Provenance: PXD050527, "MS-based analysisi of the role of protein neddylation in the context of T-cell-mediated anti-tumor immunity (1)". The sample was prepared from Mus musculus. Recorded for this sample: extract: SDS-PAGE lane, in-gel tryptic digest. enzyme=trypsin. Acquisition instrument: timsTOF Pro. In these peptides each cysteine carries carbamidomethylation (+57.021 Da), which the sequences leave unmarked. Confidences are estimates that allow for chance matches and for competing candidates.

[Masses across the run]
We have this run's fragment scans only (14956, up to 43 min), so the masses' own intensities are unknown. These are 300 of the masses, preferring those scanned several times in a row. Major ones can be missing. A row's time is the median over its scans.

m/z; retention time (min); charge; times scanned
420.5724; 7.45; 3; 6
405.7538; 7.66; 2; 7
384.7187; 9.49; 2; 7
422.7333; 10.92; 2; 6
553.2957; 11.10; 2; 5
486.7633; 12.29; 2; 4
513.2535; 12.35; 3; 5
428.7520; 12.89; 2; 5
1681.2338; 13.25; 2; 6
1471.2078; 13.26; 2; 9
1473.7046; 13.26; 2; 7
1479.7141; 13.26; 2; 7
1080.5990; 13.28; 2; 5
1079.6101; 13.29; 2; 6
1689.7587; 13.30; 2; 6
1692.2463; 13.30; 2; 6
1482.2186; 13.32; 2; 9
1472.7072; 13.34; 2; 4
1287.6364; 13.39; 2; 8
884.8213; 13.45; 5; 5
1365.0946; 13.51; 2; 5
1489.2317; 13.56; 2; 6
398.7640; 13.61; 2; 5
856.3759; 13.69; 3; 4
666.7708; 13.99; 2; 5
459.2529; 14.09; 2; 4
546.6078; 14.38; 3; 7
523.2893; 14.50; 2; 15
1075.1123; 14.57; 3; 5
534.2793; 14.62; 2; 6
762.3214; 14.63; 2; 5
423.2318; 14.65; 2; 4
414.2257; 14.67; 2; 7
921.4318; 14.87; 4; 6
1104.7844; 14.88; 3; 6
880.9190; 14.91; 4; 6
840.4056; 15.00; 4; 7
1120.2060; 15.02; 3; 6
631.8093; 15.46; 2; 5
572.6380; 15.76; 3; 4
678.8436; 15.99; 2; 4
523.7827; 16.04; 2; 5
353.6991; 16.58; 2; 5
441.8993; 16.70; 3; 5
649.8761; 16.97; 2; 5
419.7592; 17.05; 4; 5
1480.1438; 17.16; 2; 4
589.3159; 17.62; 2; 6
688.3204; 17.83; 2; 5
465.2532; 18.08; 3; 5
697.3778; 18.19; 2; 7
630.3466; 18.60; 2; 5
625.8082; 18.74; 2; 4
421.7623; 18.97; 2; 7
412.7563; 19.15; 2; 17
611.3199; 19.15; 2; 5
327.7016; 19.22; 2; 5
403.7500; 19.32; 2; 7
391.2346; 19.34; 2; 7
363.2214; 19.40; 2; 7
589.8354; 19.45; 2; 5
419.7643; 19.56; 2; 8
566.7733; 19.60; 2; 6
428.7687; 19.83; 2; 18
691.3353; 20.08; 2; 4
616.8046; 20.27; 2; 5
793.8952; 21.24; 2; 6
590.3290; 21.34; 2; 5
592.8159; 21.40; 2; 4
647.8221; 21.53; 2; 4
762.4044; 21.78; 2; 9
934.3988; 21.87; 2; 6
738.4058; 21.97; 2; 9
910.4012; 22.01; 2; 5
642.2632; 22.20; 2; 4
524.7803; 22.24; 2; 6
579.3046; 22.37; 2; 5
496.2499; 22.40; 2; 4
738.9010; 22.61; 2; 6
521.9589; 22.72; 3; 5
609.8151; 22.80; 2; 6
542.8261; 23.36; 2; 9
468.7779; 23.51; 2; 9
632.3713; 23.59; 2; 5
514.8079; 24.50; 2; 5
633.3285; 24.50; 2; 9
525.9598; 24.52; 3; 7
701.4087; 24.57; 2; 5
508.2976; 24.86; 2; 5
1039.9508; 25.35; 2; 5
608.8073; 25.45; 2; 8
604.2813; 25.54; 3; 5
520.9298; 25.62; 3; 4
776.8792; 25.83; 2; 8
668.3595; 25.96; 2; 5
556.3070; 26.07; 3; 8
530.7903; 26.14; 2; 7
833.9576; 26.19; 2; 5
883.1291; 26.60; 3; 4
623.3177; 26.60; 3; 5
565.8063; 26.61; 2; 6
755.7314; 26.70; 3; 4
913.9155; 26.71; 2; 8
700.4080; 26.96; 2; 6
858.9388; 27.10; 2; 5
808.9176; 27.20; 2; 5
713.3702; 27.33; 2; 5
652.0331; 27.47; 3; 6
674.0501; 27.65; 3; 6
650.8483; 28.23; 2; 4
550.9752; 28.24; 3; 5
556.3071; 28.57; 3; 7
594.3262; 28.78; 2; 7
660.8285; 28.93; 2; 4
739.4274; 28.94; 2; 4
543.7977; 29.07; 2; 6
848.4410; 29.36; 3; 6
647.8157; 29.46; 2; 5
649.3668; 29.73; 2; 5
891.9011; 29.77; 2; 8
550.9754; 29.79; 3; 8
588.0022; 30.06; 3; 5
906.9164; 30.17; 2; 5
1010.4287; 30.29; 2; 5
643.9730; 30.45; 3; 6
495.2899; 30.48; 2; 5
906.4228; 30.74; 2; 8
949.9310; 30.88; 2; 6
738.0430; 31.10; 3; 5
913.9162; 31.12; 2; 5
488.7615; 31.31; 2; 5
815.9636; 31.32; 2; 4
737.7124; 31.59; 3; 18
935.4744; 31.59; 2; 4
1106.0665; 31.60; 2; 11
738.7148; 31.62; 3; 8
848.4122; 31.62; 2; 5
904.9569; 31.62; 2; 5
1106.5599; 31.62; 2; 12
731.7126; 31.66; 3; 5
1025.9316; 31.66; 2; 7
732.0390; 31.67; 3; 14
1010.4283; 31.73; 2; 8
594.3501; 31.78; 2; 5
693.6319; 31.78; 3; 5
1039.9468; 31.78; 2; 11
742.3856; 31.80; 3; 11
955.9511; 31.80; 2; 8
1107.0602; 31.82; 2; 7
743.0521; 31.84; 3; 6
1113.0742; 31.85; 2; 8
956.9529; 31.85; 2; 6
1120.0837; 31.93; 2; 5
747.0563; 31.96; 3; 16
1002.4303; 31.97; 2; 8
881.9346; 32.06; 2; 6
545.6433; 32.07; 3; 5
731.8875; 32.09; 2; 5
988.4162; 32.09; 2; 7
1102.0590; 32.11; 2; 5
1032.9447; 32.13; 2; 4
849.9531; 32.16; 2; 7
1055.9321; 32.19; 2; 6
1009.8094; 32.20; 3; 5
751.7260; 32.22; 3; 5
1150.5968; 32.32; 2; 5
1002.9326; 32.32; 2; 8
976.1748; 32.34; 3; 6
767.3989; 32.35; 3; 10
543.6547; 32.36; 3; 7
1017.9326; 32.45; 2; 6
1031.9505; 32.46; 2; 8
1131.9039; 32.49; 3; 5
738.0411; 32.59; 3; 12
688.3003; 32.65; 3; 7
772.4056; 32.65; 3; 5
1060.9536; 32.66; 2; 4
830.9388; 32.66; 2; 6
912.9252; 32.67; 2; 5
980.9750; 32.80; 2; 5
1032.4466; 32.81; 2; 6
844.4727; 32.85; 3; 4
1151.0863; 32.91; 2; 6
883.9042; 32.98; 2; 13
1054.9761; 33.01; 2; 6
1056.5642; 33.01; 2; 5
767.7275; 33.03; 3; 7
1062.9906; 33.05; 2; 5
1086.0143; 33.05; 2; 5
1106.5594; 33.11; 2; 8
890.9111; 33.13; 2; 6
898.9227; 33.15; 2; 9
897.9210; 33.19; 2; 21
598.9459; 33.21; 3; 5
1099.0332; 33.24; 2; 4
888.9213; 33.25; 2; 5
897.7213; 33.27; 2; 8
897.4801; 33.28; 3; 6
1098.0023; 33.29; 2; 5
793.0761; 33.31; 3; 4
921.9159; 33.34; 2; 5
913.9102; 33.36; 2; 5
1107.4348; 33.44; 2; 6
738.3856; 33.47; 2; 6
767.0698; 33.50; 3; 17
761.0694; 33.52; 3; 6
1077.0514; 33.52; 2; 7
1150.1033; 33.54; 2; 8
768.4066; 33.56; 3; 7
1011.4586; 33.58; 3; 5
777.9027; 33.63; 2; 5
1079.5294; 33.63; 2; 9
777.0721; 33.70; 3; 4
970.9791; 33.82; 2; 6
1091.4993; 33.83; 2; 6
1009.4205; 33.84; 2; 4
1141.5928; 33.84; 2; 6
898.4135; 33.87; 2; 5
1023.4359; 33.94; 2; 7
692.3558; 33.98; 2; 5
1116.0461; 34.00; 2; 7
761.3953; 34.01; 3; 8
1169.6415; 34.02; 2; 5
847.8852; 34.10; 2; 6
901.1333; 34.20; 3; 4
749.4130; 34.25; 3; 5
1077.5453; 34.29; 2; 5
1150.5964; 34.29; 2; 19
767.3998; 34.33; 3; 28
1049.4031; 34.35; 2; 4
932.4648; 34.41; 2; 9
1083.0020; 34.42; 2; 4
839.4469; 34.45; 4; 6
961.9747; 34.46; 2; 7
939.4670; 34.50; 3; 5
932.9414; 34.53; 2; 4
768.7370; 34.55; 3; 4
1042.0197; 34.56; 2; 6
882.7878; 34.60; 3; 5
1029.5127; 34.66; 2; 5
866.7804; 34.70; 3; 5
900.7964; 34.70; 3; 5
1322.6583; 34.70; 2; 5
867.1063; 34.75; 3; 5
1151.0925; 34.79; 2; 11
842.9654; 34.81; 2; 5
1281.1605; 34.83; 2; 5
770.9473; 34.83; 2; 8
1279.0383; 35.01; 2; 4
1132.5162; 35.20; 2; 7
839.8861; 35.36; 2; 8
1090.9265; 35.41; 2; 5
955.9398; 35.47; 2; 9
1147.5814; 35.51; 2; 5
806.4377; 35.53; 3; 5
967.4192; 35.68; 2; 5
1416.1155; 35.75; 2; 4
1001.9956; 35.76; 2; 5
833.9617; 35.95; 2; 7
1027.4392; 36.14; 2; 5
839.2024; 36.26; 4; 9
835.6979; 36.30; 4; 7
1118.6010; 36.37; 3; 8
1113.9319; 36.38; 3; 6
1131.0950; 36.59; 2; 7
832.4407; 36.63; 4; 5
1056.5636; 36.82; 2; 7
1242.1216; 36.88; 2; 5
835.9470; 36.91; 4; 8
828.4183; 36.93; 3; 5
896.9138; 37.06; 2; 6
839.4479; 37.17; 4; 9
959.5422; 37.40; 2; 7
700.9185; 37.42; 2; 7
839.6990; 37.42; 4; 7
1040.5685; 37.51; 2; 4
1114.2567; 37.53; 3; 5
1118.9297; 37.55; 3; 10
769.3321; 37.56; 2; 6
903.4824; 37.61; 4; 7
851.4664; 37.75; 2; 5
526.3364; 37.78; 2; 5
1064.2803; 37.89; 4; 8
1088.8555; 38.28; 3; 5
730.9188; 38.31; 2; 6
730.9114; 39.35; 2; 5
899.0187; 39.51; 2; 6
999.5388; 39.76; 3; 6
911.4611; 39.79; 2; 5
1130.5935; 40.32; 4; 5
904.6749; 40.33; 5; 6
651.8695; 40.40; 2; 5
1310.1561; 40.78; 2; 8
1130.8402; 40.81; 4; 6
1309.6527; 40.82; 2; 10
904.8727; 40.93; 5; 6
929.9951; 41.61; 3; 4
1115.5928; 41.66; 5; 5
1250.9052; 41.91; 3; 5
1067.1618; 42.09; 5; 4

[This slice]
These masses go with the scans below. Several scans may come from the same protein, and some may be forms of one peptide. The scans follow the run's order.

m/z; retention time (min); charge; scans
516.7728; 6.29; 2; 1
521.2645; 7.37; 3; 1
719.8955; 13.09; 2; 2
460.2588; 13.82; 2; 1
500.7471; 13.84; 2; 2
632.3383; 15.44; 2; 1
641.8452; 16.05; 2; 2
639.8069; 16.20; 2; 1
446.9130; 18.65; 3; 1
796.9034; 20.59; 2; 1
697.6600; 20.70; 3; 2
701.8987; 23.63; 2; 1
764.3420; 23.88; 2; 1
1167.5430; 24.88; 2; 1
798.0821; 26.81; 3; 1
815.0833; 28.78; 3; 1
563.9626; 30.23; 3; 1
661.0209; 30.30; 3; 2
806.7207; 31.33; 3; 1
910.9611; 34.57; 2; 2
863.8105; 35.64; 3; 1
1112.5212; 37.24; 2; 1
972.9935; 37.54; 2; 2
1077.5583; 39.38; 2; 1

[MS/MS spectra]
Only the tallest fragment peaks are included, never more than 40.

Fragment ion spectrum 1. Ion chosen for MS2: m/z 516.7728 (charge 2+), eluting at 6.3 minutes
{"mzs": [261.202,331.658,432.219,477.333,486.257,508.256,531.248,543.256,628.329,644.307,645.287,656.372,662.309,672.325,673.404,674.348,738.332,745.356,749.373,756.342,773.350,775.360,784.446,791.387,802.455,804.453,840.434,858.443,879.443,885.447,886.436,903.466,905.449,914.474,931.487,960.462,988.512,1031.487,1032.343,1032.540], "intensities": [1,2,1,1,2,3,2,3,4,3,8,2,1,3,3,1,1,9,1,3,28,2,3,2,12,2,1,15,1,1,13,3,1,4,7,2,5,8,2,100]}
What it could be:
* TEEREQIK - 0.95
From: Keratin, type II cytoskeletal 5 (KRT5, P13647, Homo sapiens) (or a close relative), a common contaminant
Explained peaks: 1032.540 (precursor); 773.350 (b6); 858.443 (a7); 886.436 (b7); 802.455 (y6); 745.356 (a6); 645.287 (b5); 931.487 (y7); 914.474 (y7-NH3); 543.256 (EREQ internal); 784.446 (y6-H2O); 673.404 (y5); 508.256 (precursor-NH3++); 656.372 (y5-NH3)

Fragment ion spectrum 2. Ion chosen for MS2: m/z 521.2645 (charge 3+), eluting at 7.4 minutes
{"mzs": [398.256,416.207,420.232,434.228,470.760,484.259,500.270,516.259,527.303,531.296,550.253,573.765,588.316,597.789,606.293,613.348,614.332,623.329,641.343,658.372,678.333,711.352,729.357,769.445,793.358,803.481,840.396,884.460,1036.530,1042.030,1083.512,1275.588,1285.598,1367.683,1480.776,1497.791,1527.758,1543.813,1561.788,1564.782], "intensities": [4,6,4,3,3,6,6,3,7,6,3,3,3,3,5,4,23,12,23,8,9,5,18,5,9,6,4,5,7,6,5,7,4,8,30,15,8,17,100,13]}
What it could be:
* LRQENKDM[Oxidation]ENLR - 0.99
From: Kinectin (Ktn1, Q61595)
Explained peaks: 1561.788 (precursor); 614.332 (y5-CH4SO); 641.343 (b5); 729.357 (y6-CH4SO); 623.329 (b5-H2O); 793.358 (y6); 678.333 (y5); 527.303 (b4); 1275.588 (y10-NH3); 531.296 (y4); 769.445 (b6); 884.460 (b7); 398.256 (b3); 613.348 (a5); 434.228 (b7-NH3++); 516.259 (b8++); 573.765 (y9-H2O++)

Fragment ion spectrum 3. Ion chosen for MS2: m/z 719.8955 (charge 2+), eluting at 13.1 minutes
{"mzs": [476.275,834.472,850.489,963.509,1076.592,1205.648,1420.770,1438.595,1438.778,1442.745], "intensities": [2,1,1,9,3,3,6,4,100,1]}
What it could be:
* RQHVEAIELESK - 0.90
From: Kinectin (Ktn1, Q61595)
Explained peaks: 1438.778 (precursor); 963.509 (b8); 1205.648 (b10); 1076.592 (b9); 476.275 (y4); 834.472 (b7)

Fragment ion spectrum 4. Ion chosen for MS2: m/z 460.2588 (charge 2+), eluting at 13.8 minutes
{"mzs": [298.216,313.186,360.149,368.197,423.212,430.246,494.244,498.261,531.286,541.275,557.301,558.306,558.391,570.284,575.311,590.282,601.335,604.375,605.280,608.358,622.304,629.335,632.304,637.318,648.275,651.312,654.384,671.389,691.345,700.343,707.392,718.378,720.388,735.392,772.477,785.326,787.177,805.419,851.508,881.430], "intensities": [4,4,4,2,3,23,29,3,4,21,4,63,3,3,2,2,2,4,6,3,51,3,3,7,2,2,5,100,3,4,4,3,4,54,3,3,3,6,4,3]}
What it could be:
* AILQATM[Oxidation]R - 0.90
From: Aminoacyl tRNA synthase complex-interacting multifunctional protein 1 (Aimp1, P31230)
Explained peaks: 671.389 (y6-CH4SO); 558.306 (y5-CH4SO); 735.392 (y6); 622.304 (y5); 494.244 (y4); 430.246 (y4-CH4SO); 605.280 (y5-NH3); 298.216 (b3); 368.197 (y6++)

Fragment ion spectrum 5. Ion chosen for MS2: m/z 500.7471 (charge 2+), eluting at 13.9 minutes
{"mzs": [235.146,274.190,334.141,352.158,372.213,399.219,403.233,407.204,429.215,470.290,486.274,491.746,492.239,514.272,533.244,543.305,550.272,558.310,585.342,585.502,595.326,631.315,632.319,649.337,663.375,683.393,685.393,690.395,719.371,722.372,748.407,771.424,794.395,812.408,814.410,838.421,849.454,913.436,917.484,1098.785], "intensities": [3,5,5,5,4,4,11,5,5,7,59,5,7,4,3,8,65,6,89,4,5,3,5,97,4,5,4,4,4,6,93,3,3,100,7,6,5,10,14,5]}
What it could be:
* STYVM[Oxidation]EVR - 0.99
From: Kinectin (Ktn1, Q61595)
Explained peaks: 812.408 (y6); 649.337 (y5); 748.407 (y6-CH4SO); 585.342 (y5-CH4SO); 550.272 (y4); 486.274 (y4-CH4SO); 403.233 (y3); 913.436 (y7); 492.239 (precursor-NH3++); 849.454 (y7-CH4SO); 632.319 (y5-NH3); 491.746 (precursor-H2O++); 274.190 (y2); 334.141 (b3-H2O); 352.158 (b3); 533.244 (y4-NH3); 794.395 (y6-H2O); 631.315 (y5-H2O)

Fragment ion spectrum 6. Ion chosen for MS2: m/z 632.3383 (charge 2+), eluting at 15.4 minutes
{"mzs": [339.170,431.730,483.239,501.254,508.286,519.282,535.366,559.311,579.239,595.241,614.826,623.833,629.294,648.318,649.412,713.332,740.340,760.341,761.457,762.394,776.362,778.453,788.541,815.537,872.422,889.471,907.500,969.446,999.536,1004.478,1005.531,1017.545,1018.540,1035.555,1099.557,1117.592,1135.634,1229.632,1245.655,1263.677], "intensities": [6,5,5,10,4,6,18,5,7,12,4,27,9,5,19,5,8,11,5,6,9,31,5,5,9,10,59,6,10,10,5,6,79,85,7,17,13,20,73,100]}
What it could be:
* EVQEENKFLK - 0.99
From: Kinectin (Ktn1, Q61595)
Explained peaks: 1263.677 (precursor); 1035.555 (y8); 1018.540 (y8-NH3); 907.500 (y7); 778.453 (y6); 623.833 (precursor-NH3++); 649.412 (y5); 535.366 (y4); 1117.592 (y9-NH3); 1004.478 (b8); 1099.557 (b9-H2O); 339.170 (b3-H2O); 1017.545 (y8-H2O)

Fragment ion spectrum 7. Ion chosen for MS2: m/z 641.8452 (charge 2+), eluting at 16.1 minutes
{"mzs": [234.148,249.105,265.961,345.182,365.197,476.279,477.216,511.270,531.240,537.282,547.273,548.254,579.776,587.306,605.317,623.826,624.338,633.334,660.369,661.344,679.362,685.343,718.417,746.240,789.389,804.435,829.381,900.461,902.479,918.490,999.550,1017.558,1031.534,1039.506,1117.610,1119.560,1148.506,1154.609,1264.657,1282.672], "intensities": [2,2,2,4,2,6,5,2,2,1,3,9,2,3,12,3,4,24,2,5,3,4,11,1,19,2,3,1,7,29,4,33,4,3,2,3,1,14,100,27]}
What it could be:
* QHVEAIELESK - 0.99
From: Kinectin (Ktn1, Q61595)
Explained peaks: 1017.558 (y9); 918.490 (y8); 1282.672 (precursor); 633.334 (precursor-NH3++); 789.389 (b7-H2O); 1154.609 (y10); 605.317 (y5); 548.254 (b5-NH3); 902.479 (b8-H2O); 476.279 (y4); 477.216 (b4-NH3); 661.344 (b6-NH3); 999.550 (y9-H2O); 1031.534 (b9-H2O); 345.182 (y3-H2O); 587.306 (y5-H2O); 547.273 (b5-H2O); 365.197 (b3); 249.105 (b2-NH3); 234.148 (y2)

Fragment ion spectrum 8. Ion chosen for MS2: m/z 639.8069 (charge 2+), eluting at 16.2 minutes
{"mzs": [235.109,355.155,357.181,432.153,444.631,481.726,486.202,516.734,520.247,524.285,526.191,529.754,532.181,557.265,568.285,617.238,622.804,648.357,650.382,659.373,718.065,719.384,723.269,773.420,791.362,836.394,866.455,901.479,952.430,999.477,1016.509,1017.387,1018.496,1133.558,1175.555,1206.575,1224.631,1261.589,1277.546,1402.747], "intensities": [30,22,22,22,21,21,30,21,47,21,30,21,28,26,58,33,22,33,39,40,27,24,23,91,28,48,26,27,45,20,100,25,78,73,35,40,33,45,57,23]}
What it could be:
* DFDQNQGEVVK - 0.90
From: Proto-oncogene tyrosine-protein kinase LCK (Lck, P06240)
Explained peaks: 1016.509 (y9); 773.420 (y7); 659.373 (y6); 235.109 (a2); 901.479 (y8); 999.477 (y9-NH3)

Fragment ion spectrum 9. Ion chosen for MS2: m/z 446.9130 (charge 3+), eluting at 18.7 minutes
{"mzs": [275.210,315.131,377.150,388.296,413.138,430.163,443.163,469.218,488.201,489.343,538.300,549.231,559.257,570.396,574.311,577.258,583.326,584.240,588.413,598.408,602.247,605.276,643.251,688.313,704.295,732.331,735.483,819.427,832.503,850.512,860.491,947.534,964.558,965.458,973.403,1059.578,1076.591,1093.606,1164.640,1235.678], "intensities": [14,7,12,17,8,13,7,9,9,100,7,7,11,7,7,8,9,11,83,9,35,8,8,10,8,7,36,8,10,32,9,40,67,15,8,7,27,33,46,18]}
What it could be: unidentified

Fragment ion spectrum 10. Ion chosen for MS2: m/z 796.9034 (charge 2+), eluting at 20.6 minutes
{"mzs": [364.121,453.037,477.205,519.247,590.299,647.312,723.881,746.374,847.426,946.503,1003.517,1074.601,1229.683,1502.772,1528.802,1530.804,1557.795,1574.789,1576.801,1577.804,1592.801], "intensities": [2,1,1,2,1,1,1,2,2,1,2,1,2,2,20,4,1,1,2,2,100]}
What it could be:
* M[Oxidation]SELLKEVQEENK - 0.90
From: Kinectin (Ktn1, Q61595)
Explained peaks: 1592.801 (precursor); 1003.517 (y8); 1229.683 (y10); 847.426 (b7); 746.374 (y6); 519.247 (y4); 364.121 (b3); 647.312 (y5); 946.503 (b8); 477.205 (b4); 590.299 (b5)

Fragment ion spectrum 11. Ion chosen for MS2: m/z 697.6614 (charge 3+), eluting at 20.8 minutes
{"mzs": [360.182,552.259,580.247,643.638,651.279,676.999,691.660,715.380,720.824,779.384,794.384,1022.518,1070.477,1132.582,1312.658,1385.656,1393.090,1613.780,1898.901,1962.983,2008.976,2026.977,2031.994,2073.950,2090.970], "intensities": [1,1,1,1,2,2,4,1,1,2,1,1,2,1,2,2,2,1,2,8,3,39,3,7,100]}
What it could be:
* EREHLEM[Oxidation]ELEKAEM[Oxidation]ER - 0.90
From: Kinectin (Ktn1, Q61595)
Explained peaks: 2090.970 (precursor); 691.660 (precursor-H2O+++); 651.279 (y5); 1070.477 (b8); 779.384 (y6); 580.247 (y4); 552.259 (b4); 715.380 (y6-CH4SO); 794.384 (b6)

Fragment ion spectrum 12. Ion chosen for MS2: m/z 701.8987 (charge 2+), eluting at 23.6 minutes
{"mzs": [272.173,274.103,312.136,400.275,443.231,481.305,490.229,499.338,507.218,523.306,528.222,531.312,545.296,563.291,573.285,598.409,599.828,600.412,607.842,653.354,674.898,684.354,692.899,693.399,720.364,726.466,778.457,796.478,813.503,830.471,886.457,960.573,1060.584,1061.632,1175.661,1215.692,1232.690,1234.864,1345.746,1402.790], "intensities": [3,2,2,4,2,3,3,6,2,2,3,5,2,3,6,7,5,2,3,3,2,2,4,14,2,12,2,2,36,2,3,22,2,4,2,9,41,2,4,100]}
What it could be:
* GIGNTFSQVVKPR - 0.99
From: G-patch domain and KOW motifs-containing protein (Gpkow, Q56A08)
Explained peaks: 1402.790 (precursor); 1232.690 (y11); 813.503 (y7); 960.573 (y8); 726.466 (y6); 598.409 (y5); 499.338 (y4); 531.312 (y9++); 1061.632 (y9); 400.275 (y3); 692.899 (precursor-H2O++); 886.457 (b9-H2O); 607.842 (y11-H2O++); 272.173 (y2); 443.231 (b5); 1175.661 (y10); 796.478 (y7-NH3)

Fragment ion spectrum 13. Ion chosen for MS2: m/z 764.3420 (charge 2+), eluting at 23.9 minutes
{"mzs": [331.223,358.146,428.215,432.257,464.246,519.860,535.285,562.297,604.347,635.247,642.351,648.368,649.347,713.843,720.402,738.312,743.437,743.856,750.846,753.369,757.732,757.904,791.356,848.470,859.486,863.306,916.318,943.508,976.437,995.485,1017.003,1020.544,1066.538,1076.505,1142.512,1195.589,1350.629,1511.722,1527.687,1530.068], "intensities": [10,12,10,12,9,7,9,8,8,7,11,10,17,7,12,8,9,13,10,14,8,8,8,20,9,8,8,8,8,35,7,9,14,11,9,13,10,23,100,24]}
What it could be:
* NW[Dioxidation]EAM[Oxidation]EALASTEK - 0.35
From: Kinectin (Ktn1, Q61595), if the peptide is right
Explained peaks: 995.485 (y9); 648.368 (y6)

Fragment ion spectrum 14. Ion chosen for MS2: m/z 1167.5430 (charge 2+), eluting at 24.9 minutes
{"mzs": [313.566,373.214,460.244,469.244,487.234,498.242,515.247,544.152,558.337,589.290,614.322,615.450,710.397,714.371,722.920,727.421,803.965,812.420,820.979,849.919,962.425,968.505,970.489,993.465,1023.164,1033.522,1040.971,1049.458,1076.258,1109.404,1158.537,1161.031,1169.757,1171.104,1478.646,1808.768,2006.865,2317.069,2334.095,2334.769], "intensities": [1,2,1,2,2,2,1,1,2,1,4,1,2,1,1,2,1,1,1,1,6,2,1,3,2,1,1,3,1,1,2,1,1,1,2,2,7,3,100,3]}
What it could be:
* AAGDTVVIENSDISPEM[Oxidation]ESPEK - 0.90
From: Kinectin (Ktn1, Q61595)
Explained peaks: 2334.095 (precursor); 962.425 (y8); 614.322 (b7); 1049.458 (y9); 373.214 (y3); 1158.537 (precursor-H2O++); 1478.646 (y13); 460.244 (y4); 589.290 (y5); 970.489 (b10); 515.247 (b6)

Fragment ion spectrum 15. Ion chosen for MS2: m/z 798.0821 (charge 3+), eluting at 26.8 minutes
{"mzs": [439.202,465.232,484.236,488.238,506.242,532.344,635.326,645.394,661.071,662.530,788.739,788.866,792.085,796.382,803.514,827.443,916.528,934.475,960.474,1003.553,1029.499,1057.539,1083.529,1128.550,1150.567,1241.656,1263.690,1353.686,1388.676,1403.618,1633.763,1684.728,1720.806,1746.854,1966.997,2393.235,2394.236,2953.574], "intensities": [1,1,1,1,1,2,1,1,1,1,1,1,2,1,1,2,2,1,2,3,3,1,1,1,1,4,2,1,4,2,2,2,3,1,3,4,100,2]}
What it could be:
* NPKPSSETSTVLM[Oxidation]SDGVLSQAVK at M+1 - 0.90
From: G-patch domain and KOW motifs-containing protein (Gpkow, Q56A08)
Explained peaks: 1241.656 (b12); 1388.676 (b13); 1003.553 (y10); 1029.499 (b10); 1263.690 (y12); 916.528 (y9); 792.085 (precursor-NH3+++); 645.394 (y6); 1746.854 (b17); 1150.567 (y11); 934.475 (y18++); 506.242 (b10-H2O++); 1128.550 (b11)

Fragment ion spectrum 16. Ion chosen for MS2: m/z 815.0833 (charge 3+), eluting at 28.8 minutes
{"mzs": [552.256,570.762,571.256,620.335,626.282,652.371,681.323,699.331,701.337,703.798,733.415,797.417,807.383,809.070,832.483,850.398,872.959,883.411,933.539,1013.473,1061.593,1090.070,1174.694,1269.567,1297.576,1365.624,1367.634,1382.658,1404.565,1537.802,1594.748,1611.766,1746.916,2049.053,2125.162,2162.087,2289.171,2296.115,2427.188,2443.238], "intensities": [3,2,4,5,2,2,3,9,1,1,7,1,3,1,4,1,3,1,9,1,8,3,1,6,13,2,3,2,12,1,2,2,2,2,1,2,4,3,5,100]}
What it could be:
* HQQASFPSQEELQTVISEKEK - 0.99
From: Kinectin (Ktn1, Q61595)
Explained peaks: 2443.238 (precursor); 933.539 (y8); 699.331 (b6); 1061.593 (y9); 733.415 (y6); 1269.567 (b11); 620.335 (y5); 832.483 (y7); 2289.171 (y20-NH3); 872.959 (y15++); 681.323 (b6-H2O); 552.256 (b5); 1382.658 (b12); 652.371 (y11++); 1611.766 (b14); 1365.624 (b12-NH3); 570.762 (b10++); 626.282 (b11-H2O++); 1594.748 (b14-NH3); 883.411 (b8); 1174.694 (y10); 809.070 (precursor-H2O+++)

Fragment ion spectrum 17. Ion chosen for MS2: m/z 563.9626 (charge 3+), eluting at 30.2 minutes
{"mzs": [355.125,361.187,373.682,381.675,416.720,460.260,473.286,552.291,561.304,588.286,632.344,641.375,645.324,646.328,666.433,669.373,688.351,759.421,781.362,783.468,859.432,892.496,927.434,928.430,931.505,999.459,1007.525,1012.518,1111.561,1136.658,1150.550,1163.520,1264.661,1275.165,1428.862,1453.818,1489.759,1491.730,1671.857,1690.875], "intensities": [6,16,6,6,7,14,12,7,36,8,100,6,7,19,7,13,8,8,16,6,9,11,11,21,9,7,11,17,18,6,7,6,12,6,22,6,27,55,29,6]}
What it could be:
* QAPEEKDFLATVEGR - 0.99
From: G-patch domain and KOW motifs-containing protein (Gpkow, Q56A08)
Explained peaks: 632.344 (y6); 561.304 (y5); 1111.561 (b10-H2O); 361.187 (y3); 460.260 (y4); 1264.661 (y11); 892.496 (y8); 1007.525 (y9); 927.434 (b8-H2O); 688.351 (y12-H2O++)

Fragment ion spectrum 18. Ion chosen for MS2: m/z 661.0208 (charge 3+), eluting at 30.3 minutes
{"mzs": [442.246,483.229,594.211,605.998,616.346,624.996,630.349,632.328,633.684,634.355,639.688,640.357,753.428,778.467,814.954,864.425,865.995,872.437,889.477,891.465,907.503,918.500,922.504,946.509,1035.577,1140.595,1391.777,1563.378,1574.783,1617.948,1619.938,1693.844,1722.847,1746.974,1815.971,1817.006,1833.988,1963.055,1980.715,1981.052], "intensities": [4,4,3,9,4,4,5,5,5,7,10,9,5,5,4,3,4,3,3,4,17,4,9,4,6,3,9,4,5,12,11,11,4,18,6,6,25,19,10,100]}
Compared with scan 10, the neutral mass is about 388.25 Da heavier. Recurring here: that scan's b8. Shifted by that mass: that scan's y4 to 907.503 (y7 here), y5 to 1035.577 (y8 here), y8 to 1391.777 (y11 here), y10 to 1617.948 (y13 here).
What it could be:
* M[Oxidation]SELLKEVQEENKFLK - 0.99
From: Kinectin (Ktn1, Q61595)
Explained peaks: 1981.052 (precursor); 1833.988 (y15); 1746.974 (y14); 907.503 (y7); 1617.948 (y13); 639.688 (precursor-CH4SO+++); 1391.777 (y11); 1817.006 (y15-NH3); 1035.577 (y8); 1815.971 (y15-H2O); 632.328 (y10++); 778.467 (y6); 1574.783 (b13); 946.509 (b8); 889.477 (y7-H2O)

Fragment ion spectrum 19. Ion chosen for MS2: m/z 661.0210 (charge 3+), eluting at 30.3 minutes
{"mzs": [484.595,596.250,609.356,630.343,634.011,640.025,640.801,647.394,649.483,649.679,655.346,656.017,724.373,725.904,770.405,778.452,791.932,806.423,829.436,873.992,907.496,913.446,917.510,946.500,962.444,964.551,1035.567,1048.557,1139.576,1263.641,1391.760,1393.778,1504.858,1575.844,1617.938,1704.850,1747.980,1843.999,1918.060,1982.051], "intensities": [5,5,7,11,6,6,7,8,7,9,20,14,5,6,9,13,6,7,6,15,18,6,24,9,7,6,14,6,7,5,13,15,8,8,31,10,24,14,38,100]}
Same precursor as scan 18 and at about the same time. The peaks in common include scan 18's b8, y6, y7, y11 and y13.
What it could be:
* M[Oxidation]SELLKEVQEENKFLK - 0.99
From: Kinectin (Ktn1, Q61595)
Explained peaks: 1617.938 (y13); 917.510 (y15++); 655.346 (precursor-NH3+++); 907.496 (y7); 873.992 (y14++); 1391.760 (y11); 778.452 (y6); 946.500 (b8); 1504.858 (y12)

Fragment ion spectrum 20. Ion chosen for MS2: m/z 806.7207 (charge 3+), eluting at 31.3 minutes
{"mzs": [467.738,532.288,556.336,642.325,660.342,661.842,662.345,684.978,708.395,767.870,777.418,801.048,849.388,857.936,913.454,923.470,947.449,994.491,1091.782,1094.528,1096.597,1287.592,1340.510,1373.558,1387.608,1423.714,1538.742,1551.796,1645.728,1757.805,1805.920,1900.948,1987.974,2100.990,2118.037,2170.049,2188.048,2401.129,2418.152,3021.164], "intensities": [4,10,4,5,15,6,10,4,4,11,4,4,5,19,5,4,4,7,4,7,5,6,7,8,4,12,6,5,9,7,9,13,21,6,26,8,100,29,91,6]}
What it could be:
* TEAESWYQTKYEELQQTAGR - 0.99
From: Keratin, type II cytoskeletal 5 (KRT5, P13647, Homo sapiens) (or a close relative), a common contaminant
Explained peaks: 2188.048 (y18); 2418.152 (precursor); 1987.974 (y16); 857.936 (y14++); 660.342 (y6); 1900.948 (y15); 1423.714 (y12); 767.870 (y13-NH3++); 532.288 (y5); 1645.728 (b13); 2170.049 (y18-H2O); 1094.528 (y18++); 994.491 (y16++); 661.842 (y11++); 1551.796 (y13); 642.325 (y6-H2O); 1387.608 (b11); 801.048 (precursor-NH3+++)

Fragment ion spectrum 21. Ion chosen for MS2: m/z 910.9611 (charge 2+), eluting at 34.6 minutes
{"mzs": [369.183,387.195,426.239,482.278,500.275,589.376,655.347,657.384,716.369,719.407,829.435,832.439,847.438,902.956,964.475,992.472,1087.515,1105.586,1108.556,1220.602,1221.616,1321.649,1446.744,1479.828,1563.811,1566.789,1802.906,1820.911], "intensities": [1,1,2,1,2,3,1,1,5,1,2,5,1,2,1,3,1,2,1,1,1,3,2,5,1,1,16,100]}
What it could be:
* EKEITDLCNELESLK - 0.90
From: Kinectin (Ktn1, Q61595)
Explained peaks: 1820.911 (precursor); 832.439 (y7); 1321.649 (y11); 992.472 (y8); 829.435 (b7); 500.275 (b4); 387.195 (b3); 369.183 (b3-H2O); 1221.616 (y10 M+1); 1220.602 (y10)

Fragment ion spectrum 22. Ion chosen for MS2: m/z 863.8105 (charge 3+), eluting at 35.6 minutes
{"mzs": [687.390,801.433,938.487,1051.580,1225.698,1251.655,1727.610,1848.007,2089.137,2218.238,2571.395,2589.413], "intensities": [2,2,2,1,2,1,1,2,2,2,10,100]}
What it could be:
* EIEELKQELILAEIHNGVEQVR - 0.90
From: Aminoacyl tRNA synthase complex-interacting multifunctional protein 1 (Aimp1, P31230)
Explained peaks: 2589.413 (precursor); 938.487 (y8); 801.433 (y7); 1225.698 (b10); 1848.007 (y16); 2218.238 (y19); 687.390 (y6); 2089.137 (y18); 1051.580 (y9); 1251.655 (y11)

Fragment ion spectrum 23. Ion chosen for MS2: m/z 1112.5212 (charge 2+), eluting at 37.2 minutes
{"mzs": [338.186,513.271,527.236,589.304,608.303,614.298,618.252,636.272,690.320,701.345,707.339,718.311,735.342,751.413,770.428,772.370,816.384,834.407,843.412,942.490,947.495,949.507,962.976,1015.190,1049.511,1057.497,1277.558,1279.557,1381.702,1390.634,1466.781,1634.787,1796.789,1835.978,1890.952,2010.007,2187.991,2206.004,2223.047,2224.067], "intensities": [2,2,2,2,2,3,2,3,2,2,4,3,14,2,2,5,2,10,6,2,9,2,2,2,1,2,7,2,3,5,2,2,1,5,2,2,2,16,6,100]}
What it could be:
* AGYTDQVVIGM[Dioxidation]DVAASEFYR - 0.40
From: Alpha-enolase (Eno1, P17182), if the peptide is right
Explained peaks: 735.342 (b7); 834.407 (b8); 947.495 (b9); 1277.558 (y11); 843.412 (y7); 1390.634 (y12); 772.370 (y6); 707.339 (a7); 718.311 (b7-NH3); 614.298 (y4); 636.272 (b6); 1057.497 (y9); 942.490 (y8); 816.384 (b8-H2O); 618.252 (b6-H2O); 338.186 (y2)

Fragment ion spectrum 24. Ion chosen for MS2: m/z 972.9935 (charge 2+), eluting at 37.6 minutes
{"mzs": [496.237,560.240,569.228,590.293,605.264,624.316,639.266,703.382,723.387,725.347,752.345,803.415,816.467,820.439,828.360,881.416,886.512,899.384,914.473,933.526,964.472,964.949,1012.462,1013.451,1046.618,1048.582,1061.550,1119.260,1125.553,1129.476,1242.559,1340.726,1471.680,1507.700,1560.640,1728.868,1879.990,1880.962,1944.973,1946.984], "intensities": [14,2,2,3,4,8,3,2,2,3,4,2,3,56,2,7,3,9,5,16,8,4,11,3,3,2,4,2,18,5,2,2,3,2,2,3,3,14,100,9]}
What it could be:
* LAM[Dioxidation]QEFM[Oxidation]ILPVGASSFR - 0.35
From: Alpha-enolase (Eno1, P17182), if the peptide is right
Explained peaks: 1944.973 (precursor); 820.439 (y8); 1125.553 (b9); 933.526 (y9); 1012.462 (b8); 899.384 (b7); 624.316 (y6); 964.472 (precursor-NH3++); 605.264 (b5); 1061.550 (b9-CH4SO); 752.345 (b6); 1046.618 (y10); 803.415 (y8-NH3); 723.387 (y7); 1340.726 (y12)

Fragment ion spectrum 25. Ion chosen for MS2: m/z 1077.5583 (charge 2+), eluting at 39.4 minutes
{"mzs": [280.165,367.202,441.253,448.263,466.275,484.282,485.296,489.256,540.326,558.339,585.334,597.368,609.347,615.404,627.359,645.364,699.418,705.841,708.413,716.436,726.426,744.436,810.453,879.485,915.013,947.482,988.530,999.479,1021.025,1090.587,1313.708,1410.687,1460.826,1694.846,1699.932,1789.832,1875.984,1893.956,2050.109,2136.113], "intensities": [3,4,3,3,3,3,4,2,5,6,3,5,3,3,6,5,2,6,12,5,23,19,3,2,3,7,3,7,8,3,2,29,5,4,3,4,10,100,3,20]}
What it could be:
* LFPTVSVPSNLNYSEW[Dioxidation]LR - 0.35
From: Kinectin (Ktn1, Q61595), if the peptide is right
Explained peaks: 1893.956 (y16); 1410.687 (y11); 726.426 (b7-H2O); 744.436 (b7); 1021.025 (y17++); 947.482 (y16++); 999.479 (y7); 558.339 (b5); 627.359 (b6-H2O); 705.841 (y11++); 540.326 (b5-H2O); 645.364 (b6); 441.253 (b4-H2O); 484.282 (PTVSV internal); 489.256 (y3-NH3)

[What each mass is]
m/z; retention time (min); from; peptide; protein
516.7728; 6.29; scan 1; TEEREQIK; KRT5 of Homo sapiens (or a close relative), a contaminant
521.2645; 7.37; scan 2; LRQENKDM[Oxidation]ENLR; Ktn1
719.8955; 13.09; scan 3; RQHVEAIELESK; Ktn1
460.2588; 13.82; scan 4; AILQATM[Oxidation]R; Aimp1
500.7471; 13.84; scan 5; STYVM[Oxidation]EVR; Ktn1
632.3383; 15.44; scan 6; EVQEENKFLK; Ktn1
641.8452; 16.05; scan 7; QHVEAIELESK; Ktn1
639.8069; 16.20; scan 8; DFDQNQGEVVK; Lck
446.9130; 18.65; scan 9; unknown; -
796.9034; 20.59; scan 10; M[Oxidation]SELLKEVQEENK; Ktn1
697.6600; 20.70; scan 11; EREHLEM[Oxidation]ELEKAEM[Oxidation]ER; Ktn1
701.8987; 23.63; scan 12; GIGNTFSQVVKPR; Gpkow
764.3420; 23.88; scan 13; NW[Dioxidation]EAM[Oxidation]EALASTEK (only a guess); Ktn1, if the peptide is right
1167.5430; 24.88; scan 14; AAGDTVVIENSDISPEM[Oxidation]ESPEK; Ktn1
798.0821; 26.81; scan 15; NPKPSSETSTVLM[Oxidation]SDGVLSQAVK at M+1; Gpkow
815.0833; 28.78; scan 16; HQQASFPSQEELQTVISEKEK; Ktn1
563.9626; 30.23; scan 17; QAPEEKDFLATVEGR; Gpkow
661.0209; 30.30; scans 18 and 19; M[Oxidation]SELLKEVQEENKFLK; Ktn1
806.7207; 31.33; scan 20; TEAESWYQTKYEELQQTAGR; KRT5 of Homo sapiens (or a close relative), a contaminant
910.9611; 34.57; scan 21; EKEITDLCNELESLK; Ktn1
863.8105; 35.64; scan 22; EIEELKQELILAEIHNGVEQVR; Aimp1
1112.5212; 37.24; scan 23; AGYTDQVVIGM[Dioxidation]DVAASEFYR (only a guess); Eno1, if the peptide is right
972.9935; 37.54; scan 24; LAM[Dioxidation]QEFM[Oxidation]ILPVGASSFR (only a guess); Eno1, if the peptide is right
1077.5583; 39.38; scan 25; LFPTVSVPSNLNYSEW[Dioxidation]LR (only a guess); Ktn1, if the peptide is right

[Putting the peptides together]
- Scans 1 and 20: 2 peptides of Keratin, type II cytoskeletal 5 (KRT5, P13647, Homo sapiens), a common contaminant. These scans cover residues 166-173 and 355-374 of its 590 residues. 1 of the peptides could also come from a close relative.
- Scans 2, 3, 5, 6, 7, 10, 11, 14, 16, 18, 19 and 21: 11 peptides of Kinectin (Ktn1, Q61595). These scans cover residues 939-954, 962-995, 1038-1049, 1168-1179, 1181-1204 and 1277-1298 of its 1327 residues. Scans 13 and 25 may belong here too.
- Scans 4 and 22: 2 peptides of Aminoacyl tRNA synthase complex-interacting multifunctional protein 1 (Aimp1, P31230). These scans cover residues 36-43 and 58-79 of its 310 residues.
- Scans 12, 15 and 17: 3 peptides of G-patch domain and KOW motifs-containing protein (Gpkow, Q56A08). These scans cover residues 39-53, 84-106 and 182-194 of its 488 residues.